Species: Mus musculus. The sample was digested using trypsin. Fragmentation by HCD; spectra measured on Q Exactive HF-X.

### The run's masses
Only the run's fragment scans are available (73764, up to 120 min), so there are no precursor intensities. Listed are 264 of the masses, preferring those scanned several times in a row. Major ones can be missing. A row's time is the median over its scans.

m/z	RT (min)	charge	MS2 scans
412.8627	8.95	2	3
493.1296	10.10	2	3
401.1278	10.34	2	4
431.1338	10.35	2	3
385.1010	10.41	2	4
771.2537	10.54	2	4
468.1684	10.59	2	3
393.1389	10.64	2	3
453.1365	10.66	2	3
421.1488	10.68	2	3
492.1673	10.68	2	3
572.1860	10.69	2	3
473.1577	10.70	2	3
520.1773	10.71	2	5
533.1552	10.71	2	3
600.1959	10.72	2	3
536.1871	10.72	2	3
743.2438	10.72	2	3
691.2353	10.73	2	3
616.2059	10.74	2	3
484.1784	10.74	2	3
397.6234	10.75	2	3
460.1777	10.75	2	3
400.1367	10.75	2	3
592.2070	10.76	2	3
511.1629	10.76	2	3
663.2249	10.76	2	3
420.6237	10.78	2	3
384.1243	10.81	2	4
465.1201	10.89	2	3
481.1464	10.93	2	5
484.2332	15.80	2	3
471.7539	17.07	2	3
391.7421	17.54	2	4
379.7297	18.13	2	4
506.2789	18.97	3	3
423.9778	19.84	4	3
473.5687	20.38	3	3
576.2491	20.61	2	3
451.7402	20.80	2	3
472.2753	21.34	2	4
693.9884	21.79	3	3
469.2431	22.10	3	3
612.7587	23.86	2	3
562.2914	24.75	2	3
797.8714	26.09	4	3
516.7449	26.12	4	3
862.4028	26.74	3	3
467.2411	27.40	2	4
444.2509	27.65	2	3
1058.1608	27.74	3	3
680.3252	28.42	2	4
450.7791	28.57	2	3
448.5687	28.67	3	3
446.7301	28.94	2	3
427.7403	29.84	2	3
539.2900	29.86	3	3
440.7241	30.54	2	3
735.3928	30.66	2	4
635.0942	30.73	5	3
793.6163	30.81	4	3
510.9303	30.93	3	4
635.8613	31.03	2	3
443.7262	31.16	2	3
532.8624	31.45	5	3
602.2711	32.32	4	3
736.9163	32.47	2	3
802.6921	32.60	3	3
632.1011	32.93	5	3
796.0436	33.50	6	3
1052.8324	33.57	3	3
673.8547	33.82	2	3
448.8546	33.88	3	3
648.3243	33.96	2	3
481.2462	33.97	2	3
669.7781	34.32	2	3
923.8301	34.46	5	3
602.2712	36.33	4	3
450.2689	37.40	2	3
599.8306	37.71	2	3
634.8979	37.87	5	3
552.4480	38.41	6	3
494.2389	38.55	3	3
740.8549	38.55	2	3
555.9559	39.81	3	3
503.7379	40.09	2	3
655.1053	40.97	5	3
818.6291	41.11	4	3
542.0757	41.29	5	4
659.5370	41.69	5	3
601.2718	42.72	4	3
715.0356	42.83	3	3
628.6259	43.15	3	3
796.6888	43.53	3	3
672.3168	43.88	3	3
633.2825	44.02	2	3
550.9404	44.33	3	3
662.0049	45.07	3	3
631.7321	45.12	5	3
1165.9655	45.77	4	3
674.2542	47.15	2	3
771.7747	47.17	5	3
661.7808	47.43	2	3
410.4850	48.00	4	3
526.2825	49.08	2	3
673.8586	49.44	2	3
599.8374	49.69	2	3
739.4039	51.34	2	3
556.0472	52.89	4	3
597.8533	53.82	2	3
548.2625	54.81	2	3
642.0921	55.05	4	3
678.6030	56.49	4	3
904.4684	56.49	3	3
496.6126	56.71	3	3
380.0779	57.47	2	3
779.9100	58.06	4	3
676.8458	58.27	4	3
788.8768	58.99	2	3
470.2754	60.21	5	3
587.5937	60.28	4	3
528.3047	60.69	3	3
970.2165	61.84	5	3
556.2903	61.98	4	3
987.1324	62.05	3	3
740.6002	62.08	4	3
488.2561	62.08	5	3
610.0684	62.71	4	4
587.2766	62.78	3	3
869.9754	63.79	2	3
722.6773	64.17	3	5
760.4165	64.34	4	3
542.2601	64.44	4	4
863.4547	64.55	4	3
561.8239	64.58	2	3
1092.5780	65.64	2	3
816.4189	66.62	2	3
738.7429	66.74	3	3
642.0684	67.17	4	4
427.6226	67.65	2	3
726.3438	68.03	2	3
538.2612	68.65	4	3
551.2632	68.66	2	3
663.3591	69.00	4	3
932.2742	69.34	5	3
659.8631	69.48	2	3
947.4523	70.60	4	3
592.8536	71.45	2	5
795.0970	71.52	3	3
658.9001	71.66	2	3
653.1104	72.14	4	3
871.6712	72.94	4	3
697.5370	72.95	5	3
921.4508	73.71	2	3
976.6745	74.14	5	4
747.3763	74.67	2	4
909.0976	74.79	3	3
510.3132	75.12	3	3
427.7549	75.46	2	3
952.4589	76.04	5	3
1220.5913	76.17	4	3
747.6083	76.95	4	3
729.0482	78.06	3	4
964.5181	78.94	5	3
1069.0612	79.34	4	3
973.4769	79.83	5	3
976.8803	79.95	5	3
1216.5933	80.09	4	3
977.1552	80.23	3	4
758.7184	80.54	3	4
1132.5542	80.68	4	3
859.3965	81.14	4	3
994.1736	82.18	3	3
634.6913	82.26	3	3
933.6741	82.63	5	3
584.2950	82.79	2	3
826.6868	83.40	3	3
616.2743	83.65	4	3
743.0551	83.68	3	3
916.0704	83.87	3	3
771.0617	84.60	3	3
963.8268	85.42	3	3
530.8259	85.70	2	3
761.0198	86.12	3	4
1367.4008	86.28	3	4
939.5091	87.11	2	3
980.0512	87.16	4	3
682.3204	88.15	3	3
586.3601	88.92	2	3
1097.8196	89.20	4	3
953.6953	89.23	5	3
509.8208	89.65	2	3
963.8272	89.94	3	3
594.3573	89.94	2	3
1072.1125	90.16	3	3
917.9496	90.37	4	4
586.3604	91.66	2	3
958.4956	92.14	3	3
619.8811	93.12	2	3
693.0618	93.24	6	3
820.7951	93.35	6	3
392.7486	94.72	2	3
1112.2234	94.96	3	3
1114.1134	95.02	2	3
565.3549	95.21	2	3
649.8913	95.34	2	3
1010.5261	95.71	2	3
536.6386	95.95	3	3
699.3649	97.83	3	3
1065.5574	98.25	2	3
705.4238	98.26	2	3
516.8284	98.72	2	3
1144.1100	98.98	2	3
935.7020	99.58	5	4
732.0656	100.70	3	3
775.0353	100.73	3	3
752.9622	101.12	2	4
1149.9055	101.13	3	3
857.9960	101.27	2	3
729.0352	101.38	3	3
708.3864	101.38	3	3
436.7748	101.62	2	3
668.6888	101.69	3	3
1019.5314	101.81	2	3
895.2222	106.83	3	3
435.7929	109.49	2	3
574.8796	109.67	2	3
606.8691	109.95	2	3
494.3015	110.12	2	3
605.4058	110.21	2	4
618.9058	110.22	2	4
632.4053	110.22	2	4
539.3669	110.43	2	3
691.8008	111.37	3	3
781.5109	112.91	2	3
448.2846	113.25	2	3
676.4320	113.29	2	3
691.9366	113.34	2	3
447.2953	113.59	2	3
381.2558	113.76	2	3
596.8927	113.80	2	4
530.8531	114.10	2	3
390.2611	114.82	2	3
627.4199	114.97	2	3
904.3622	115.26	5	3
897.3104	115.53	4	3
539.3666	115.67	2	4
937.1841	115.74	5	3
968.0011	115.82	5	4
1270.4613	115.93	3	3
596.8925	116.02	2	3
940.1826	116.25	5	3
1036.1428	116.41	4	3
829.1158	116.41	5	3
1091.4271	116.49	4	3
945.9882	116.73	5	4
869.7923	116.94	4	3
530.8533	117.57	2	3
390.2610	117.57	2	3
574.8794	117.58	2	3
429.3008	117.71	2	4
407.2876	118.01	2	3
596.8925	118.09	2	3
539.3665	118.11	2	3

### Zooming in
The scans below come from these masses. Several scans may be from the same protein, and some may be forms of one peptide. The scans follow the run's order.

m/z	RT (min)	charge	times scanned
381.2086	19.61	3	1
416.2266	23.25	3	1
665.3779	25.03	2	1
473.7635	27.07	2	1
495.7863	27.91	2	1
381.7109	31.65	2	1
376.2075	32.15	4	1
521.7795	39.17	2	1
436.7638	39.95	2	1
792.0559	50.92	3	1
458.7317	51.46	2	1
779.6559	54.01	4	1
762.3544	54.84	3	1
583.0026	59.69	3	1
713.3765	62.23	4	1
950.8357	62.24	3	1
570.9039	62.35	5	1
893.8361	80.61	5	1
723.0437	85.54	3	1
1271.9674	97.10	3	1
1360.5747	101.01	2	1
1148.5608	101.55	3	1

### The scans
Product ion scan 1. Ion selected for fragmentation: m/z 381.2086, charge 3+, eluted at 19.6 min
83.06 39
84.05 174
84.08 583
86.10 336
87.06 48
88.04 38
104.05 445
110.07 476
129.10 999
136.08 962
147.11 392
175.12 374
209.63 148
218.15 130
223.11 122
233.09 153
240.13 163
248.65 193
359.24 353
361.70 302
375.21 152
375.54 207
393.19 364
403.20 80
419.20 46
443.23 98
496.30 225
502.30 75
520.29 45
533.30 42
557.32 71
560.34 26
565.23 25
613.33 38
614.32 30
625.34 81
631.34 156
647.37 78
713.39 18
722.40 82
Annotated peaks:
175.12  y1 +R
359.24  y3 +AI
496.30  y4 +H
248.65  y4^2
625.34  y5 +E
722.40  y6 +P
361.70  y6^2
443.23  y7^2 +Y
240.13  b2-17
403.20  b3-17
375.21  precursor-18^3
375.54  precursor-17^3
84.05  imm. E-18
84.08  imm. K-17
86.10  imm. L/I
110.07  imm. H
136.08  imm. Y
ID: QKYPEHAIR
Match probability: 99%
Source protein: DNA replication licensing factor MCM5 (Mcm5, P49718)

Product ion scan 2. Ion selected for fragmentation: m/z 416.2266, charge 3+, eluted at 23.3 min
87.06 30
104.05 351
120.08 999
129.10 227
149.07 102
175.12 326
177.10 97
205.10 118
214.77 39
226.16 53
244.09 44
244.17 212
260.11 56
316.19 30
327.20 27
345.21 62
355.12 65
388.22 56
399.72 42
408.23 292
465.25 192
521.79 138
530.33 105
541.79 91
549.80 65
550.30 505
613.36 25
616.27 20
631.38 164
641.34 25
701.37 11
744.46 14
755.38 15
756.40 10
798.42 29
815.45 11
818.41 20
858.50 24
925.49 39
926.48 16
Annotated peaks:
175.12  y1 +R
815.45  y7
408.23  y7^2
465.25  y8^2 +N
521.79  y9^2 +L
550.30  y10^2 +G
205.10  b2 +FG
701.37  y6-17
798.42  y7-17
541.79  y10-17^2
177.10  a2
641.34  int. PSKGRD
87.06  imm. N
120.08  imm. F
ID: FGLNPSKGRDR
Match probability: 99%
Source protein: DNA replication licensing factor MCM5 (Mcm5, P49718)

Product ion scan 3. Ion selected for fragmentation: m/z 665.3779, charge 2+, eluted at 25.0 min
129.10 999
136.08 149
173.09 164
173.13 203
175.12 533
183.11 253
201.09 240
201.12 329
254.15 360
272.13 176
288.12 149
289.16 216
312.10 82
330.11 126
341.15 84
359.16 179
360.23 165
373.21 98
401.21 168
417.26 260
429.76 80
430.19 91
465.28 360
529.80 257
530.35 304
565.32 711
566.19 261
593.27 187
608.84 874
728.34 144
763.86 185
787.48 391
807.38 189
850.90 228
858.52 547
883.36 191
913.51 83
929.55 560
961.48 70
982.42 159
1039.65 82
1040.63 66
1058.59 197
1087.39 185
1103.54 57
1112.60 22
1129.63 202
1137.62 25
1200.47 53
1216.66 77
Annotated peaks:
175.12  y1 +R
289.16  y2 +N
417.26  y3 +K
787.48  y6 +EKL
858.52  y7 +A
429.76  y7^2
929.55  y8 +A
465.28  y8^2
1058.59  y9 +E
529.80  y9^2
1129.63  y10 +A
565.32  y10^2
1216.66  y11 +S
608.84  y11^2
201.12  b2 +LS
401.21  b4 +AE
913.51  b9
1112.60  y10-17
183.11  b2-18
254.15  b3-18
1137.62  b11-18
173.13  a2
373.21  a4
173.09  int. AE-28
201.09  int. AE
272.13  int. AEA
288.12  int. SAE
359.16  int. SAEA
ID: LSAEAAEKLKNR
Match probability: 99%
Source protein: DNA replication licensing factor MCM5 (Mcm5, P49718)

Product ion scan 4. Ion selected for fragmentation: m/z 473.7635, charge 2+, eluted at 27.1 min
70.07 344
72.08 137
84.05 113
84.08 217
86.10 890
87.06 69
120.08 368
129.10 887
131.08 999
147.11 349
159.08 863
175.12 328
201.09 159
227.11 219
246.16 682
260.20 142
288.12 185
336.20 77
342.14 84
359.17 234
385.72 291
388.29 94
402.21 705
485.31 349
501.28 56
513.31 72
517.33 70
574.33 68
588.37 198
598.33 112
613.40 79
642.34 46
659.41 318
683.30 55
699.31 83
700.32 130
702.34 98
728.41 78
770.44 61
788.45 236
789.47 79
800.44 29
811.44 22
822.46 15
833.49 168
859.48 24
Annotated peaks:
147.11  y1 +K
260.20  y2 +L
388.29  y3 +K
517.33  y4 +E
588.37  y5 +A
659.41  y6 +A
788.45  y7 +E
159.08  b2 +SA
288.12  b3 +E
129.10  y1-18
770.44  y7-18
385.72  y7-18^2
131.08  a2
201.09  int. AE
84.05  imm. E-18
84.08  imm. K-17
86.10  imm. L/I
ID: SAEAAEKLK
Match probability: 99%
Source protein: DNA replication licensing factor MCM5 (Mcm5, P49718)

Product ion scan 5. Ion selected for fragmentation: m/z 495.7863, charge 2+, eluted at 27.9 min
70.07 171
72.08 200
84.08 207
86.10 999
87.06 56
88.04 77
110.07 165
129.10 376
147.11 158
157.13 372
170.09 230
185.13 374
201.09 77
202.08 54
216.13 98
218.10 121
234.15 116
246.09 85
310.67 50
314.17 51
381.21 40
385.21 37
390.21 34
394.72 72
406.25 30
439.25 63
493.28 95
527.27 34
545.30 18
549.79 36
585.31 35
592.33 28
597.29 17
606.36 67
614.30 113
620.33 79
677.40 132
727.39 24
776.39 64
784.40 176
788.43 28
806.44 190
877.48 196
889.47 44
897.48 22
Annotated peaks:
147.11  y1 +K
406.25  y3 +KM
493.28  y4 +S
606.36  y5 +L
677.40  y6 +A
806.44  y7 +E
877.48  y8 +A
439.25  y8^2
185.13  b2 +IA
314.17  b3 +E
385.21  b4 +A
129.10  y1-18
788.43  y7-18
394.72  y7-18^2
157.13  a2
201.09  int. AE
216.13  int. SK
84.08  imm. K-17
86.10  imm. L/I
ID: IAEALSKMK
Match probability: 99%
Source protein: DNA replication licensing factor MCM5 (Mcm5, P49718)

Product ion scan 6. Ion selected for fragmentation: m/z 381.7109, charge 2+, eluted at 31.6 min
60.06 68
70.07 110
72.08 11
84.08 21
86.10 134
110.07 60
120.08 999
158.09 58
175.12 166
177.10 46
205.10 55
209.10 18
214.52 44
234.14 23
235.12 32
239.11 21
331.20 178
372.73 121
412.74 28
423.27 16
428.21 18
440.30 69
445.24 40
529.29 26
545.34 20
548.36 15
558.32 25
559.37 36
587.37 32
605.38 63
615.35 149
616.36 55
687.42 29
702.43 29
Annotated peaks:
234.14  y2 +SK
331.20  y3 +P
445.24  y4 +N
558.32  y5 +L
615.35  y6 +G
205.10  b2 +FG
428.21  y4-17
177.10  a2
70.07  imm. P
84.08  imm. K-17
86.10  imm. L/I
120.08  imm. F
ID: FGLNPSK
Match probability: 99%
Source protein: DNA replication licensing factor MCM5 (Mcm5, P49718)

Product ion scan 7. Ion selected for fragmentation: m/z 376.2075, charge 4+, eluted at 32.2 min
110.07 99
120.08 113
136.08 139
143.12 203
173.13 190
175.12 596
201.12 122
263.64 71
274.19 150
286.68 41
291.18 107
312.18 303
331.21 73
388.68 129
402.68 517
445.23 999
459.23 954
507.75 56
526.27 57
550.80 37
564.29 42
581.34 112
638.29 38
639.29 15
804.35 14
Annotated peaks:
175.12  y1 +R
274.19  y2 +V
402.68  b7^2
459.23  b8^2 +I
507.75  b9^2 +P
564.29  b10^2 +I
173.13  int. SI-28
201.12  int. SI
ID: DSDRRSSIPITVR
Match probability: 99%
Source protein: DNA replication licensing factor MCM5 (Mcm5, P49718)

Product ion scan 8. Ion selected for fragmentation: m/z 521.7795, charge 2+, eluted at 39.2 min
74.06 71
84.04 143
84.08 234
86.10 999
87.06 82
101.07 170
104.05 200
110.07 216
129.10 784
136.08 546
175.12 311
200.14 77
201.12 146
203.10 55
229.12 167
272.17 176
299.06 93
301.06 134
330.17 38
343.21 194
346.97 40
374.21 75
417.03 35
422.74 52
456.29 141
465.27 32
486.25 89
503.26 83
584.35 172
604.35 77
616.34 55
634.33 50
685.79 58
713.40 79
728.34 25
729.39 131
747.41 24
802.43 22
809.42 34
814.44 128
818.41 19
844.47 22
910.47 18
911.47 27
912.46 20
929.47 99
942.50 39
Annotated peaks:
175.12  y1 +R
272.17  y2 +P
343.21  y3 +A
456.29  y4 +L
584.35  y5 +Q
713.40  y6 +E
814.44  y7 +T
929.47  y8 +D
229.12  b2 +LD
330.17  b3 +T
201.12  a2
74.06  imm. T
84.04  imm. E-18
86.10  imm. L/I
101.07  imm. Q
ID: LDTEQLAPR
Match probability: 99%
Source protein: Serine/threonine-protein kinase tousled-like 2 (Tlk2, O55047)
Probable second peptide in the scan: YGGLKTPTQLEGAAR, 3+, precursor 521.28. Ions: y4 374.21, y5 503.26, y6 616.34, y9 942.50

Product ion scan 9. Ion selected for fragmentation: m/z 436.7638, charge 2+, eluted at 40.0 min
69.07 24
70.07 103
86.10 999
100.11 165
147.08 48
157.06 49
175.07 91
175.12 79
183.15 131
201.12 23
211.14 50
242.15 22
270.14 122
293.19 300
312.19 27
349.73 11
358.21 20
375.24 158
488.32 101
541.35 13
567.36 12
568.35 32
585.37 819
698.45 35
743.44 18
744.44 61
Annotated peaks:
175.12  y1 +R
375.24  y3 +TV
488.32  y4 +I
585.37  y5 +P
293.19  y5^2
698.45  y6 +I
349.73  y6^2
175.07  b2 +SS
358.21  y3-17
567.36  y5-18
568.35  y5-17
157.06  b2-18
270.14  b3-18
147.08  a2
183.15  int. IP-28
201.12  int. SI
211.14  int. IP
312.19  int. PIT
70.07  imm. P
86.10  imm. L/I
ID: SSIPITVR
Match probability: 99%
Source protein: DNA replication licensing factor MCM5 (Mcm5, P49718)

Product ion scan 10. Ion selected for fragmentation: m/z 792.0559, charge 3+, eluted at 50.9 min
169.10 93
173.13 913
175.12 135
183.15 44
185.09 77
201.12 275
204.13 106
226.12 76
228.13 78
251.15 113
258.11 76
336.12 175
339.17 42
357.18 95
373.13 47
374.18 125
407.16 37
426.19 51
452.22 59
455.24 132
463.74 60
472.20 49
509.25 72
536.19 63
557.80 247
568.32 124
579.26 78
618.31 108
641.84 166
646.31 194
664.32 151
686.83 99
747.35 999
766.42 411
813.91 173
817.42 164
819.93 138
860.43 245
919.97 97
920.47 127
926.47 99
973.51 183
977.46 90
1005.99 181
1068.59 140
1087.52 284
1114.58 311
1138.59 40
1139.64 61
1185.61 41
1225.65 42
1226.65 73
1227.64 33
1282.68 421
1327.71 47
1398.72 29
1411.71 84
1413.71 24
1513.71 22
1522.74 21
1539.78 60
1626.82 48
Annotated peaks:
204.13  y2 +GK
817.42  y8
1114.58  y11 +PSL
557.80  y11^2
1282.68  y13 +PA
641.84  y13^2
1411.71  y14 +E
1539.78  y15 +Q
819.93  y16^2 +V
919.97  y18^2 +AE
1005.99  y20^2 +GD
1087.52  y21^2 +Y
201.12  b2 +SI
173.13  a2
169.10  int. PA
185.09  int. PS
228.13  int. VQ
258.11  int. QE
336.12  int. YGD
339.17  int. EVQ-18
357.18  int. EVQ
373.13  int. GDAE
407.16  int. YGDA
920.47  y18^2 13C
ID: SIYGDAEVQEPAPSLTPSRGDGK
Match probability: 99%
Source protein: MISP family member 3 (Misp3, A0A087WQ89)

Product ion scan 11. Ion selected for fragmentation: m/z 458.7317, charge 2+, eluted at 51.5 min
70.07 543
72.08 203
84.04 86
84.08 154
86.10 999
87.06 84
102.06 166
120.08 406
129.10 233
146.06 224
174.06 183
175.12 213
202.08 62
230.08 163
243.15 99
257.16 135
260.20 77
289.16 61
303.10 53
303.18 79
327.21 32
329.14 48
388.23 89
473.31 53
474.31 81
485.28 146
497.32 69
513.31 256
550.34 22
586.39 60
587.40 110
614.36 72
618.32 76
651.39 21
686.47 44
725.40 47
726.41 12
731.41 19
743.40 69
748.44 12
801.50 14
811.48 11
Annotated peaks:
175.12  y1 +R
303.18  y2 +Q
513.31  y4 +PI
257.16  y4^2
614.36  y5 +T
743.40  y6 +E
174.06  b1 +[Acetyl]-M
303.10  b2 +E
725.40  y6-18
146.06  a1
70.07  imm. P
84.04  imm. E-18
86.10  imm. L/I
102.06  imm. E
ID: [Acetyl]-METPIQR
Match probability: 99%
Source protein: MISP family member 3 (Misp3, A0A087WQ89)

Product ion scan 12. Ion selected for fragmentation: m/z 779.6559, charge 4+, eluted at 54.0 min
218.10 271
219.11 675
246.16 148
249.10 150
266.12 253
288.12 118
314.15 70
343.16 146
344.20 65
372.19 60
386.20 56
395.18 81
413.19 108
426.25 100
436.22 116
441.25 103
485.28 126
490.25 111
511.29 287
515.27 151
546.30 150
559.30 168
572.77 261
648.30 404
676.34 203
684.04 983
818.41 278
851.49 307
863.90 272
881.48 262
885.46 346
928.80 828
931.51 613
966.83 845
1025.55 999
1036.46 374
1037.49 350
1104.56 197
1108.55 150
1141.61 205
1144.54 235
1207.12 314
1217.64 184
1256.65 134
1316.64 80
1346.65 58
Annotated peaks:
885.46  y7
1141.61  y9 +QK
1207.12  y20^2
928.80  y24^3
219.11  b2 +FA
1256.65  b12
343.16  int. VQD
372.19  int. GSQV
386.20  int. IGSQ
ID: FAIGSQVSEHSIVQDFTKQKYPEHAIR
Match probability: 60%
Source protein: DNA replication licensing factor MCM5 (Mcm5, P49718), if the peptide is right

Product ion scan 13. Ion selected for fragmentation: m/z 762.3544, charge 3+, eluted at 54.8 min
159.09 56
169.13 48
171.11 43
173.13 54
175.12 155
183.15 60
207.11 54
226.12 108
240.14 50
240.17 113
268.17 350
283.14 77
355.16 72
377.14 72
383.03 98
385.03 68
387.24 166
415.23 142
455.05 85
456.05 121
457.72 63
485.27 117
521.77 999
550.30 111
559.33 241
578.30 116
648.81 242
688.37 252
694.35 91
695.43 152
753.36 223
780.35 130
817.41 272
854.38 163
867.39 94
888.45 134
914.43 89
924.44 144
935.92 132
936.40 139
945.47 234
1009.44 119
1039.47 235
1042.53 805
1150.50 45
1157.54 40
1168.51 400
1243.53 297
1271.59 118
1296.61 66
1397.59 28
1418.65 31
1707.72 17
Annotated peaks:
559.33  y5
688.37  y6 +E
817.41  y7 +E
888.45  y8 +A
945.47  y9 +G
1042.53  y10 +P
521.77  y10^2
1157.54  y11 +D
1271.59  y13 +GG
1418.65  y14 +F
753.36  y15^2 +S
854.38  y17^2 +SD
935.92  y18^2 +Y
1009.44  y19^2 +F
268.17  b3 +PGI
415.23  b4 +F
578.30  b5 +Y
780.35  b7 +SD
867.39  b8 +S
1243.53  b12
1397.59  b14 +PG
240.17  a3
387.24  a4
550.30  a5
171.11  int. GI
226.12  int. PGA
355.16  int. PGAE
377.14  int. FGGD
ID: PGIFYSDSFGGDPGAEEGQARK
Match probability: 99%
Source protein: DNA replication licensing factor MCM5 (Mcm5, P49718)

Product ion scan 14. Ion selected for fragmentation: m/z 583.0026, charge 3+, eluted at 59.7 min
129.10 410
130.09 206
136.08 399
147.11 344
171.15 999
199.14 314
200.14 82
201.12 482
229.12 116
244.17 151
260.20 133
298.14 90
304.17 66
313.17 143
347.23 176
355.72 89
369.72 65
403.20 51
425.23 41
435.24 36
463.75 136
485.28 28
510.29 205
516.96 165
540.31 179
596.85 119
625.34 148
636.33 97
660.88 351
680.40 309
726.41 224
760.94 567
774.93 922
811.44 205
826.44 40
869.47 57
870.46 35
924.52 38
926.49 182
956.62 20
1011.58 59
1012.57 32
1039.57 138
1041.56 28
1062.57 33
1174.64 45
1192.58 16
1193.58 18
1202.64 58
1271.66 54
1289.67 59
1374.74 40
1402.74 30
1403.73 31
Annotated peaks:
147.11  y1 +K
260.20  y2 +I
347.23  y3 +S
510.29  y4 +Y
680.40  y6 +GI
811.44  y7 +M
924.52  y8 +I
726.41  y13^2
774.93  y14^2 +P
516.96  y14^3
199.14  b2 +VV
129.10  y1-18
130.09  y1-17
171.15  a2
201.12  int. VT
425.23  int. PGNR
625.34  int. PGNRVT
136.08  imm. Y
ID: VVPGNRVTIMGIYSIK
Match probability: 99%
Source protein: DNA replication licensing factor MCM5 (Mcm5, P49718)

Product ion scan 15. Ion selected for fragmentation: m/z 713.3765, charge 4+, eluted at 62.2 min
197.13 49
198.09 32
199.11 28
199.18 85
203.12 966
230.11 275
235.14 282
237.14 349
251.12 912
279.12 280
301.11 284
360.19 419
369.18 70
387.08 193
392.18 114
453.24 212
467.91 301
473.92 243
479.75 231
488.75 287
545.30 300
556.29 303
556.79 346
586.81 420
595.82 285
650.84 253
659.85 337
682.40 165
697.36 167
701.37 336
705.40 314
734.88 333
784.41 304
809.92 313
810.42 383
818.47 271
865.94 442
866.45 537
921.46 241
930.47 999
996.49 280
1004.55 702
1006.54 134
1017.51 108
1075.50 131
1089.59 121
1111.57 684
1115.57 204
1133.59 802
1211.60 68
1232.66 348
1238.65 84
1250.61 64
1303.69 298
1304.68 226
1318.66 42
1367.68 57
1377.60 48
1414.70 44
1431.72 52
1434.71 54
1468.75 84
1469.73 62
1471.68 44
Annotated peaks:
705.40  y6
818.47  y7 +I
1004.55  y9 +GE
1133.59  y10 +E
1232.66  y11 +V
1303.69  y12 +A
237.14  b2 +HV
360.19  b6^2
453.24  b8^2 +VS
488.75  b9^2 +A
1089.59  b10 +L
545.30  b10^2
595.82  b11^2 +T
659.85  b12^2 +Q
473.92  b13^3 +T
809.92  b15^2 +QA
1115.57  y10-18
1414.70  y13-17
479.75  b9-18^2
586.81  b11-18^2
650.84  b12-18^2
701.37  b13-18^2
230.11  int. TQ
810.42  b15^2 13C
ID: HVMTLHVSALTQTQAVEGEIDLAKMK
Match probability: 99%
Source protein: DNA replication licensing factor MCM5 (Mcm5, P49718)

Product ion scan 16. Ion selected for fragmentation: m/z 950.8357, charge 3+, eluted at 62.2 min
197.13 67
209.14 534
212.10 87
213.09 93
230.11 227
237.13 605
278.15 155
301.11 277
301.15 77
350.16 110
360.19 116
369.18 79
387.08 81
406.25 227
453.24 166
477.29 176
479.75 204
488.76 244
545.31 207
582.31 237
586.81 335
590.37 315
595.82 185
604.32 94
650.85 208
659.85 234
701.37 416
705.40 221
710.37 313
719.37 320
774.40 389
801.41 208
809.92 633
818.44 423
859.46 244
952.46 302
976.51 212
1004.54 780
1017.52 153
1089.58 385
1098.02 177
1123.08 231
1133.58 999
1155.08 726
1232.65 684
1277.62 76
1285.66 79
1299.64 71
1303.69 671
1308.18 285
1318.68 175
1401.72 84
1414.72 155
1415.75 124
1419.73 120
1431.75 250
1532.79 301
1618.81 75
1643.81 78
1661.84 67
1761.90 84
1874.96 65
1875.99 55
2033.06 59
The same neutral mass as scan 15, in a different charge state and at about the same time. Recurring here: that scan's b11^2, b12^2, b15^2, y6, y9, y10, y11 and y12.
Annotated peaks:
278.15  y2 +MK
406.25  y3 +K
477.29  y4 +A
590.37  y5 +L
705.40  y6 +D
1004.54  y9 +GEI
1133.58  y10 +E
1232.65  y11 +V
1303.69  y12 +A
1431.75  y13 +Q
1532.79  y14 +T
1761.90  y16 +TQ
1874.96  y17 +L
2033.06  y19 +SA
237.13  b2 +HV
582.31  b5 +MTL
719.37  b6 +H
360.19  b6^2
818.44  b7 +V
453.24  b8^2 +S
976.51  b9 +A
488.76  b9^2
1089.58  b10 +L
595.82  b11^2 +T
1318.68  b12 +Q
659.85  b12^2
1419.73  b13 +T
710.37  b13^2
774.40  b14^2 +Q
809.92  b15^2 +A
859.46  b16^2 +V
1414.72  y13-17
1643.81  y15-17
350.16  b3-18
479.75  b9-18^2
586.81  b11-18^2
650.85  b12-18^2
1401.72  b13-18
801.41  b15-17^2
209.14  a2
212.10  int. TQ-18
230.11  int. TQ
301.15  int. TQA
ID: HVMTLHVSALTQTQAVEGEIDLAKMK
Match probability: 99%
Source protein: DNA replication licensing factor MCM5 (Mcm5, P49718)

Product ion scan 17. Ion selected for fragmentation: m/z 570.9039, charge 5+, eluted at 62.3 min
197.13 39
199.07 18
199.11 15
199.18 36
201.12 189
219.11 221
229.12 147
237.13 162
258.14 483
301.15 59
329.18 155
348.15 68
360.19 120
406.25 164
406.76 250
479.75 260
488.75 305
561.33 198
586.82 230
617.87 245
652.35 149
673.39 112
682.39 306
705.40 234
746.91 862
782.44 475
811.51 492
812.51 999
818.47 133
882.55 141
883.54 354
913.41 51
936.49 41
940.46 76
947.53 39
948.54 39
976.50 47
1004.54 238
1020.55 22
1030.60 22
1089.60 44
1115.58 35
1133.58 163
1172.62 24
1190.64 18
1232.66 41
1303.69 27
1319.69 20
Same neutral mass as scan 16, at another charge and at about the same time. The peaks in common include that scan's b9^2, b10, y3, y6, y9, y10, y11 and y12.
Annotated peaks:
406.25  y3 +KMK
705.40  y6 +DLA
818.47  y7 +I
947.53  y8 +E
1004.54  y9 +G
1133.58  y10 +E
1232.66  y11 +V
1303.69  y12 +A
652.35  y12^2
237.13  b2 +HV
360.19  b6^2
976.50  b9 +VSA
488.75  b9^2
1089.60  b10 +L
1190.64  b11 +T
1115.58  y10-18
479.75  b9-18^2
1172.62  b11-18
586.82  b11-18^2
301.15  int. TQA
948.54  y8 13C
ID: HVMTLHVSALTQTQAVEGEIDLAKMK
Match probability: 99%
Source protein: DNA replication licensing factor MCM5 (Mcm5, P49718)
Probable second peptide in the scan: TGVAPIIDVVR, 2+, precursor 570.34. Ions: b3 258.14, b4 329.18, y7 811.51, y8 882.55

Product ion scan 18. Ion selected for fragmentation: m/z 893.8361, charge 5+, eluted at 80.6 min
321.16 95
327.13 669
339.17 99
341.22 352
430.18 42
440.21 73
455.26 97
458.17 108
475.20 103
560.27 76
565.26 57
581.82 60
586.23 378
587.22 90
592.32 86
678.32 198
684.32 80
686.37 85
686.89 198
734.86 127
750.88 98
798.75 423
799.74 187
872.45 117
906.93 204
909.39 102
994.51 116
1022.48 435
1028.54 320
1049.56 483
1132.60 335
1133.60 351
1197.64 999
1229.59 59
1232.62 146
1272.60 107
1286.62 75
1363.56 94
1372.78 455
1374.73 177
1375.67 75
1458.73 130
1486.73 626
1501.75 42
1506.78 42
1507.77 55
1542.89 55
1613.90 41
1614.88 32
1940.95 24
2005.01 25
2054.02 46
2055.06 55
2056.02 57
Annotated peaks: -
ID: unassigned

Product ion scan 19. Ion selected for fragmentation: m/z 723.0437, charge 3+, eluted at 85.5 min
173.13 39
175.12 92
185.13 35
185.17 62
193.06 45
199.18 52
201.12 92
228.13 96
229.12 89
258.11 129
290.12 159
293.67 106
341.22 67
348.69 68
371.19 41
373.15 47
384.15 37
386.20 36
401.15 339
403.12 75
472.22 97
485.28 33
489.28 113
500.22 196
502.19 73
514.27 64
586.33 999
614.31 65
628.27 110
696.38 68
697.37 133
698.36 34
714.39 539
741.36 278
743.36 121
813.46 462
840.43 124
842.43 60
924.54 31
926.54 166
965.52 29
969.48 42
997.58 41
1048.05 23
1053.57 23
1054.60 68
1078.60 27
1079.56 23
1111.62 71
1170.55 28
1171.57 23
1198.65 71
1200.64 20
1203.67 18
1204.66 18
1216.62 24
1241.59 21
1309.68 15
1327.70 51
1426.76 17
Annotated peaks: -
ID: unassigned

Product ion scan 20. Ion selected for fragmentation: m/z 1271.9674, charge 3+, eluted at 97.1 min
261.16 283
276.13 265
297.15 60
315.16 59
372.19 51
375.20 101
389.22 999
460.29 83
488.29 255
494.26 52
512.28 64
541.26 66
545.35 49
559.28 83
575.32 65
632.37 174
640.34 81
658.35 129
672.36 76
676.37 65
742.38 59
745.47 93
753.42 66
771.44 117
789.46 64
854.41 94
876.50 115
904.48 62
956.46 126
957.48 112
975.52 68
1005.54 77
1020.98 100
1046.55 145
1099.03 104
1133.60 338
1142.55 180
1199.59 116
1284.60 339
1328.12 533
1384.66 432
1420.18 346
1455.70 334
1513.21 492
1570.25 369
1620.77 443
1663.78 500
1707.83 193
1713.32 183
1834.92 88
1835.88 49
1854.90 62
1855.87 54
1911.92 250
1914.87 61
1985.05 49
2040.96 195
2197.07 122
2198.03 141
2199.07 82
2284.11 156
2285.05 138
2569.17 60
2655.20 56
Annotated peaks:
545.35  y4
632.37  y5 +S
745.47  y6 +L
876.50  y7 +M
1005.54  y8 +E
1133.60  y9 +Q
1707.83  y14
854.41  y14^2
1854.90  y15 +F
1911.92  y16 +G
956.46  y16^2
2040.96  y17 +E
1020.98  y17^2
2197.07  y19 +GV
1099.03  y19^2
2284.11  y20 +S
1142.55  y20^2
1284.60  y23^2 +GNL
1328.12  y24^2 +S
1384.66  y25^2 +L
1420.18  y26^2 +A
1455.70  y27^2 +A
1513.21  y28^2 +D
1663.78  y31^2 +STL
261.16  b2 +LF
389.22  b3 +Q
488.29  b4 +V
575.32  b5 +S
676.37  b6 +T
789.46  b7 +L
904.48  b8 +D
975.52  b9 +A
1046.55  b10 +A
1713.32  b32^2
494.26  y8-18^2
372.19  b3-17
658.35  b6-18
771.44  b7-18
460.29  a4
276.13  int. FQ
297.15  int. QVS-18
315.16  int. QVS
375.20  int. FQV
ID: LFQVSTLDAALSGNLSGVEGFTTQEDQEMLSRIEK
Match probability: 99%
Source protein: DNA replication licensing factor MCM5 (Mcm5, P49718)

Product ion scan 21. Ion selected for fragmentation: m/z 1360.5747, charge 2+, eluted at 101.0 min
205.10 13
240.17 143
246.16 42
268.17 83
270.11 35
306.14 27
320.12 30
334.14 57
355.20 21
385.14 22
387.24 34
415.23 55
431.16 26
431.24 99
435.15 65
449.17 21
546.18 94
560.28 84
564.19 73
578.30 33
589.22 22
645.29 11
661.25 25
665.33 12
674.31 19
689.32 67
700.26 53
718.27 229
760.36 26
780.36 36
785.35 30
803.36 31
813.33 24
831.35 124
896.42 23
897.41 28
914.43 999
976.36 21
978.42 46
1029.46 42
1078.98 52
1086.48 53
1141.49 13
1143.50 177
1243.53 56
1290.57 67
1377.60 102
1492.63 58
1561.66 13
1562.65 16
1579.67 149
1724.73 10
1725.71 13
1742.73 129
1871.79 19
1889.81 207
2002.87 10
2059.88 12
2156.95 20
Annotated peaks:
246.16  y2 +AR
431.24  y4 +GQ
560.28  y5 +E
689.32  y6 +E
760.36  y7 +A
914.43  y9 +PG
1029.46  y10 +D
1086.48  y11 +G
1143.50  y12 +G
1290.57  y13 +F
1377.60  y14 +S
1492.63  y15 +D
1579.67  y16 +S
1742.73  y17 +Y
1889.81  y18 +F
2002.87  y19 +I
2059.88  y20 +G
2156.95  y21 +P
1078.98  y21^2
334.14  b3 +[Acetyl]-SGF
449.17  b4 +D
564.19  b5 +D
661.25  b6 +P
718.27  b7 +G
831.35  b8 +I
978.42  b9 +F
1141.49  b10 +Y
896.42  y9-18
897.41  y9-17
1561.66  y16-18
1562.65  y16-17
1724.73  y17-18
1725.71  y17-17
1871.79  y18-18
431.16  b4-18
546.18  b5-18
700.26  b7-18
813.33  b8-18
306.14  a3
803.36  a8
205.10  int. GF
268.17  int. PGI
270.11  int. DPG
320.12  int. GFD
385.14  int. DDPG
415.23  int. PGIF
435.15  int. GFDD
578.30  int. PGIFY
665.33  int. PGIFYS
ID: [Acetyl]-SGFDDPGIFYSDSFGGDPGAEEGQAR
Match probability: 99%
Source protein: DNA replication licensing factor MCM5 (Mcm5, P49718)

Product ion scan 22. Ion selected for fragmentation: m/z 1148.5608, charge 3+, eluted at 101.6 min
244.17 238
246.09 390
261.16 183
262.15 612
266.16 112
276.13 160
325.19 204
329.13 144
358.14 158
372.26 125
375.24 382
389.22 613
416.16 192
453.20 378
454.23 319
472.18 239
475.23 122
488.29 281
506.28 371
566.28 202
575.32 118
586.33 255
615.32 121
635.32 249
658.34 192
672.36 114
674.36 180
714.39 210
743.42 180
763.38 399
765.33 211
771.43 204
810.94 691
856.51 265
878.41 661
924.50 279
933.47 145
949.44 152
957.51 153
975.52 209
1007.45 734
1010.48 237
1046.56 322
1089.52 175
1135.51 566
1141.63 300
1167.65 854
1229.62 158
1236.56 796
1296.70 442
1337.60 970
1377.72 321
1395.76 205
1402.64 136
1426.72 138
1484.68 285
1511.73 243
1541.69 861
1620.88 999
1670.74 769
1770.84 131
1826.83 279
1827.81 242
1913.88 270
Compared with scan 20, this peptide measures about 370.22 Da lighter. Shared peaks include that scan's b2, b3, b4, b5, b9 and b10. Shifted by that mass: scan 20's y5 to 262.15 (y2 here), y6 to 375.24 (y3 here), y7 to 506.28 (y4 here), y8 to 635.32 (y5 here), y9 to 763.38 (y6 here).
Annotated peaks:
262.15  y2 +SR
375.24  y3 +L
506.28  y4 +M
635.32  y5 +E
763.38  y6 +Q
878.41  y7 +D
1007.45  y8 +E
1135.51  y9 +Q
1236.56  y10 +T
1337.60  y11 +T
1484.68  y12 +F
1541.69  y13 +G
1670.74  y14 +E
1826.83  y16 +GV
1913.88  y17 +S
261.16  b2 +LF
389.22  b3 +Q
488.29  b4 +V
575.32  b5 +S
975.52  b9
1046.56  b10 +A
957.51  b9-18
1141.63  b11-18
276.13  int. FQ
ID: LFQVSTLDAALSGNLSGVEGFTTQEDQEMLSR
Match probability: 99%
Source protein: DNA replication licensing factor MCM5 (Mcm5, P49718)

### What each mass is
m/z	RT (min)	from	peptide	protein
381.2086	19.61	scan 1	QKYPEHAIR	Mcm5
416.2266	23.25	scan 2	FGLNPSKGRDR	Mcm5
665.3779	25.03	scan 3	LSAEAAEKLKNR	Mcm5
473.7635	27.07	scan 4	SAEAAEKLK	Mcm5
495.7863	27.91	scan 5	IAEALSKMK	Mcm5
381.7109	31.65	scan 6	FGLNPSK	Mcm5
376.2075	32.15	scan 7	DSDRRSSIPITVR	Mcm5
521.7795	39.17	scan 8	LDTEQLAPR	Tlk2
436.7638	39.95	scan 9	SSIPITVR	Mcm5
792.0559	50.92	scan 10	SIYGDAEVQEPAPSLTPSRGDGK	Misp3
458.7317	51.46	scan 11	[Acetyl]-METPIQR	Misp3
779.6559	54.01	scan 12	FAIGSQVSEHSIVQDFTKQKYPEHAIR (uncertain)	Mcm5, if the peptide is right
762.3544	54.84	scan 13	PGIFYSDSFGGDPGAEEGQARK	Mcm5
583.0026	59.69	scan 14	VVPGNRVTIMGIYSIK	Mcm5
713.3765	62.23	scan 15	HVMTLHVSALTQTQAVEGEIDLAKMK	Mcm5
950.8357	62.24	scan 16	HVMTLHVSALTQTQAVEGEIDLAKMK	Mcm5
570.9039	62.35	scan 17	HVMTLHVSALTQTQAVEGEIDLAKMK	Mcm5
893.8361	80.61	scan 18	unknown	-
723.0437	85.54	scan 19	unknown	-
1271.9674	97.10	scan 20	LFQVSTLDAALSGNLSGVEGFTTQEDQEMLSRIEK	Mcm5
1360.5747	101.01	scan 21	[Acetyl]-SGFDDPGIFYSDSFGGDPGAEEGQAR	Mcm5
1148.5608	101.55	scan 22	LFQVSTLDAALSGNLSGVEGFTTQEDQEMLSR	Mcm5

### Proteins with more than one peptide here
- Scans 1, 2, 3, 4, 5, 6, 7, 9, 13, 14, 15, 16, 17, 20, 21 and 22: 14 peptides of DNA replication licensing factor MCM5 (Mcm5, P49718). These scans cover residues 2-28, 257-272, 274-284, 535-560, 574-585, 599-611, 619-627, 643-677 and 701-709 of its 734 residues. Scan 12 may belong here too.
- Scans 10 and 11: 2 peptides of MISP family member 3 (Misp3, A0A087WQ89). These scans cover residues 1-7 and 166-188 of its 206 residues.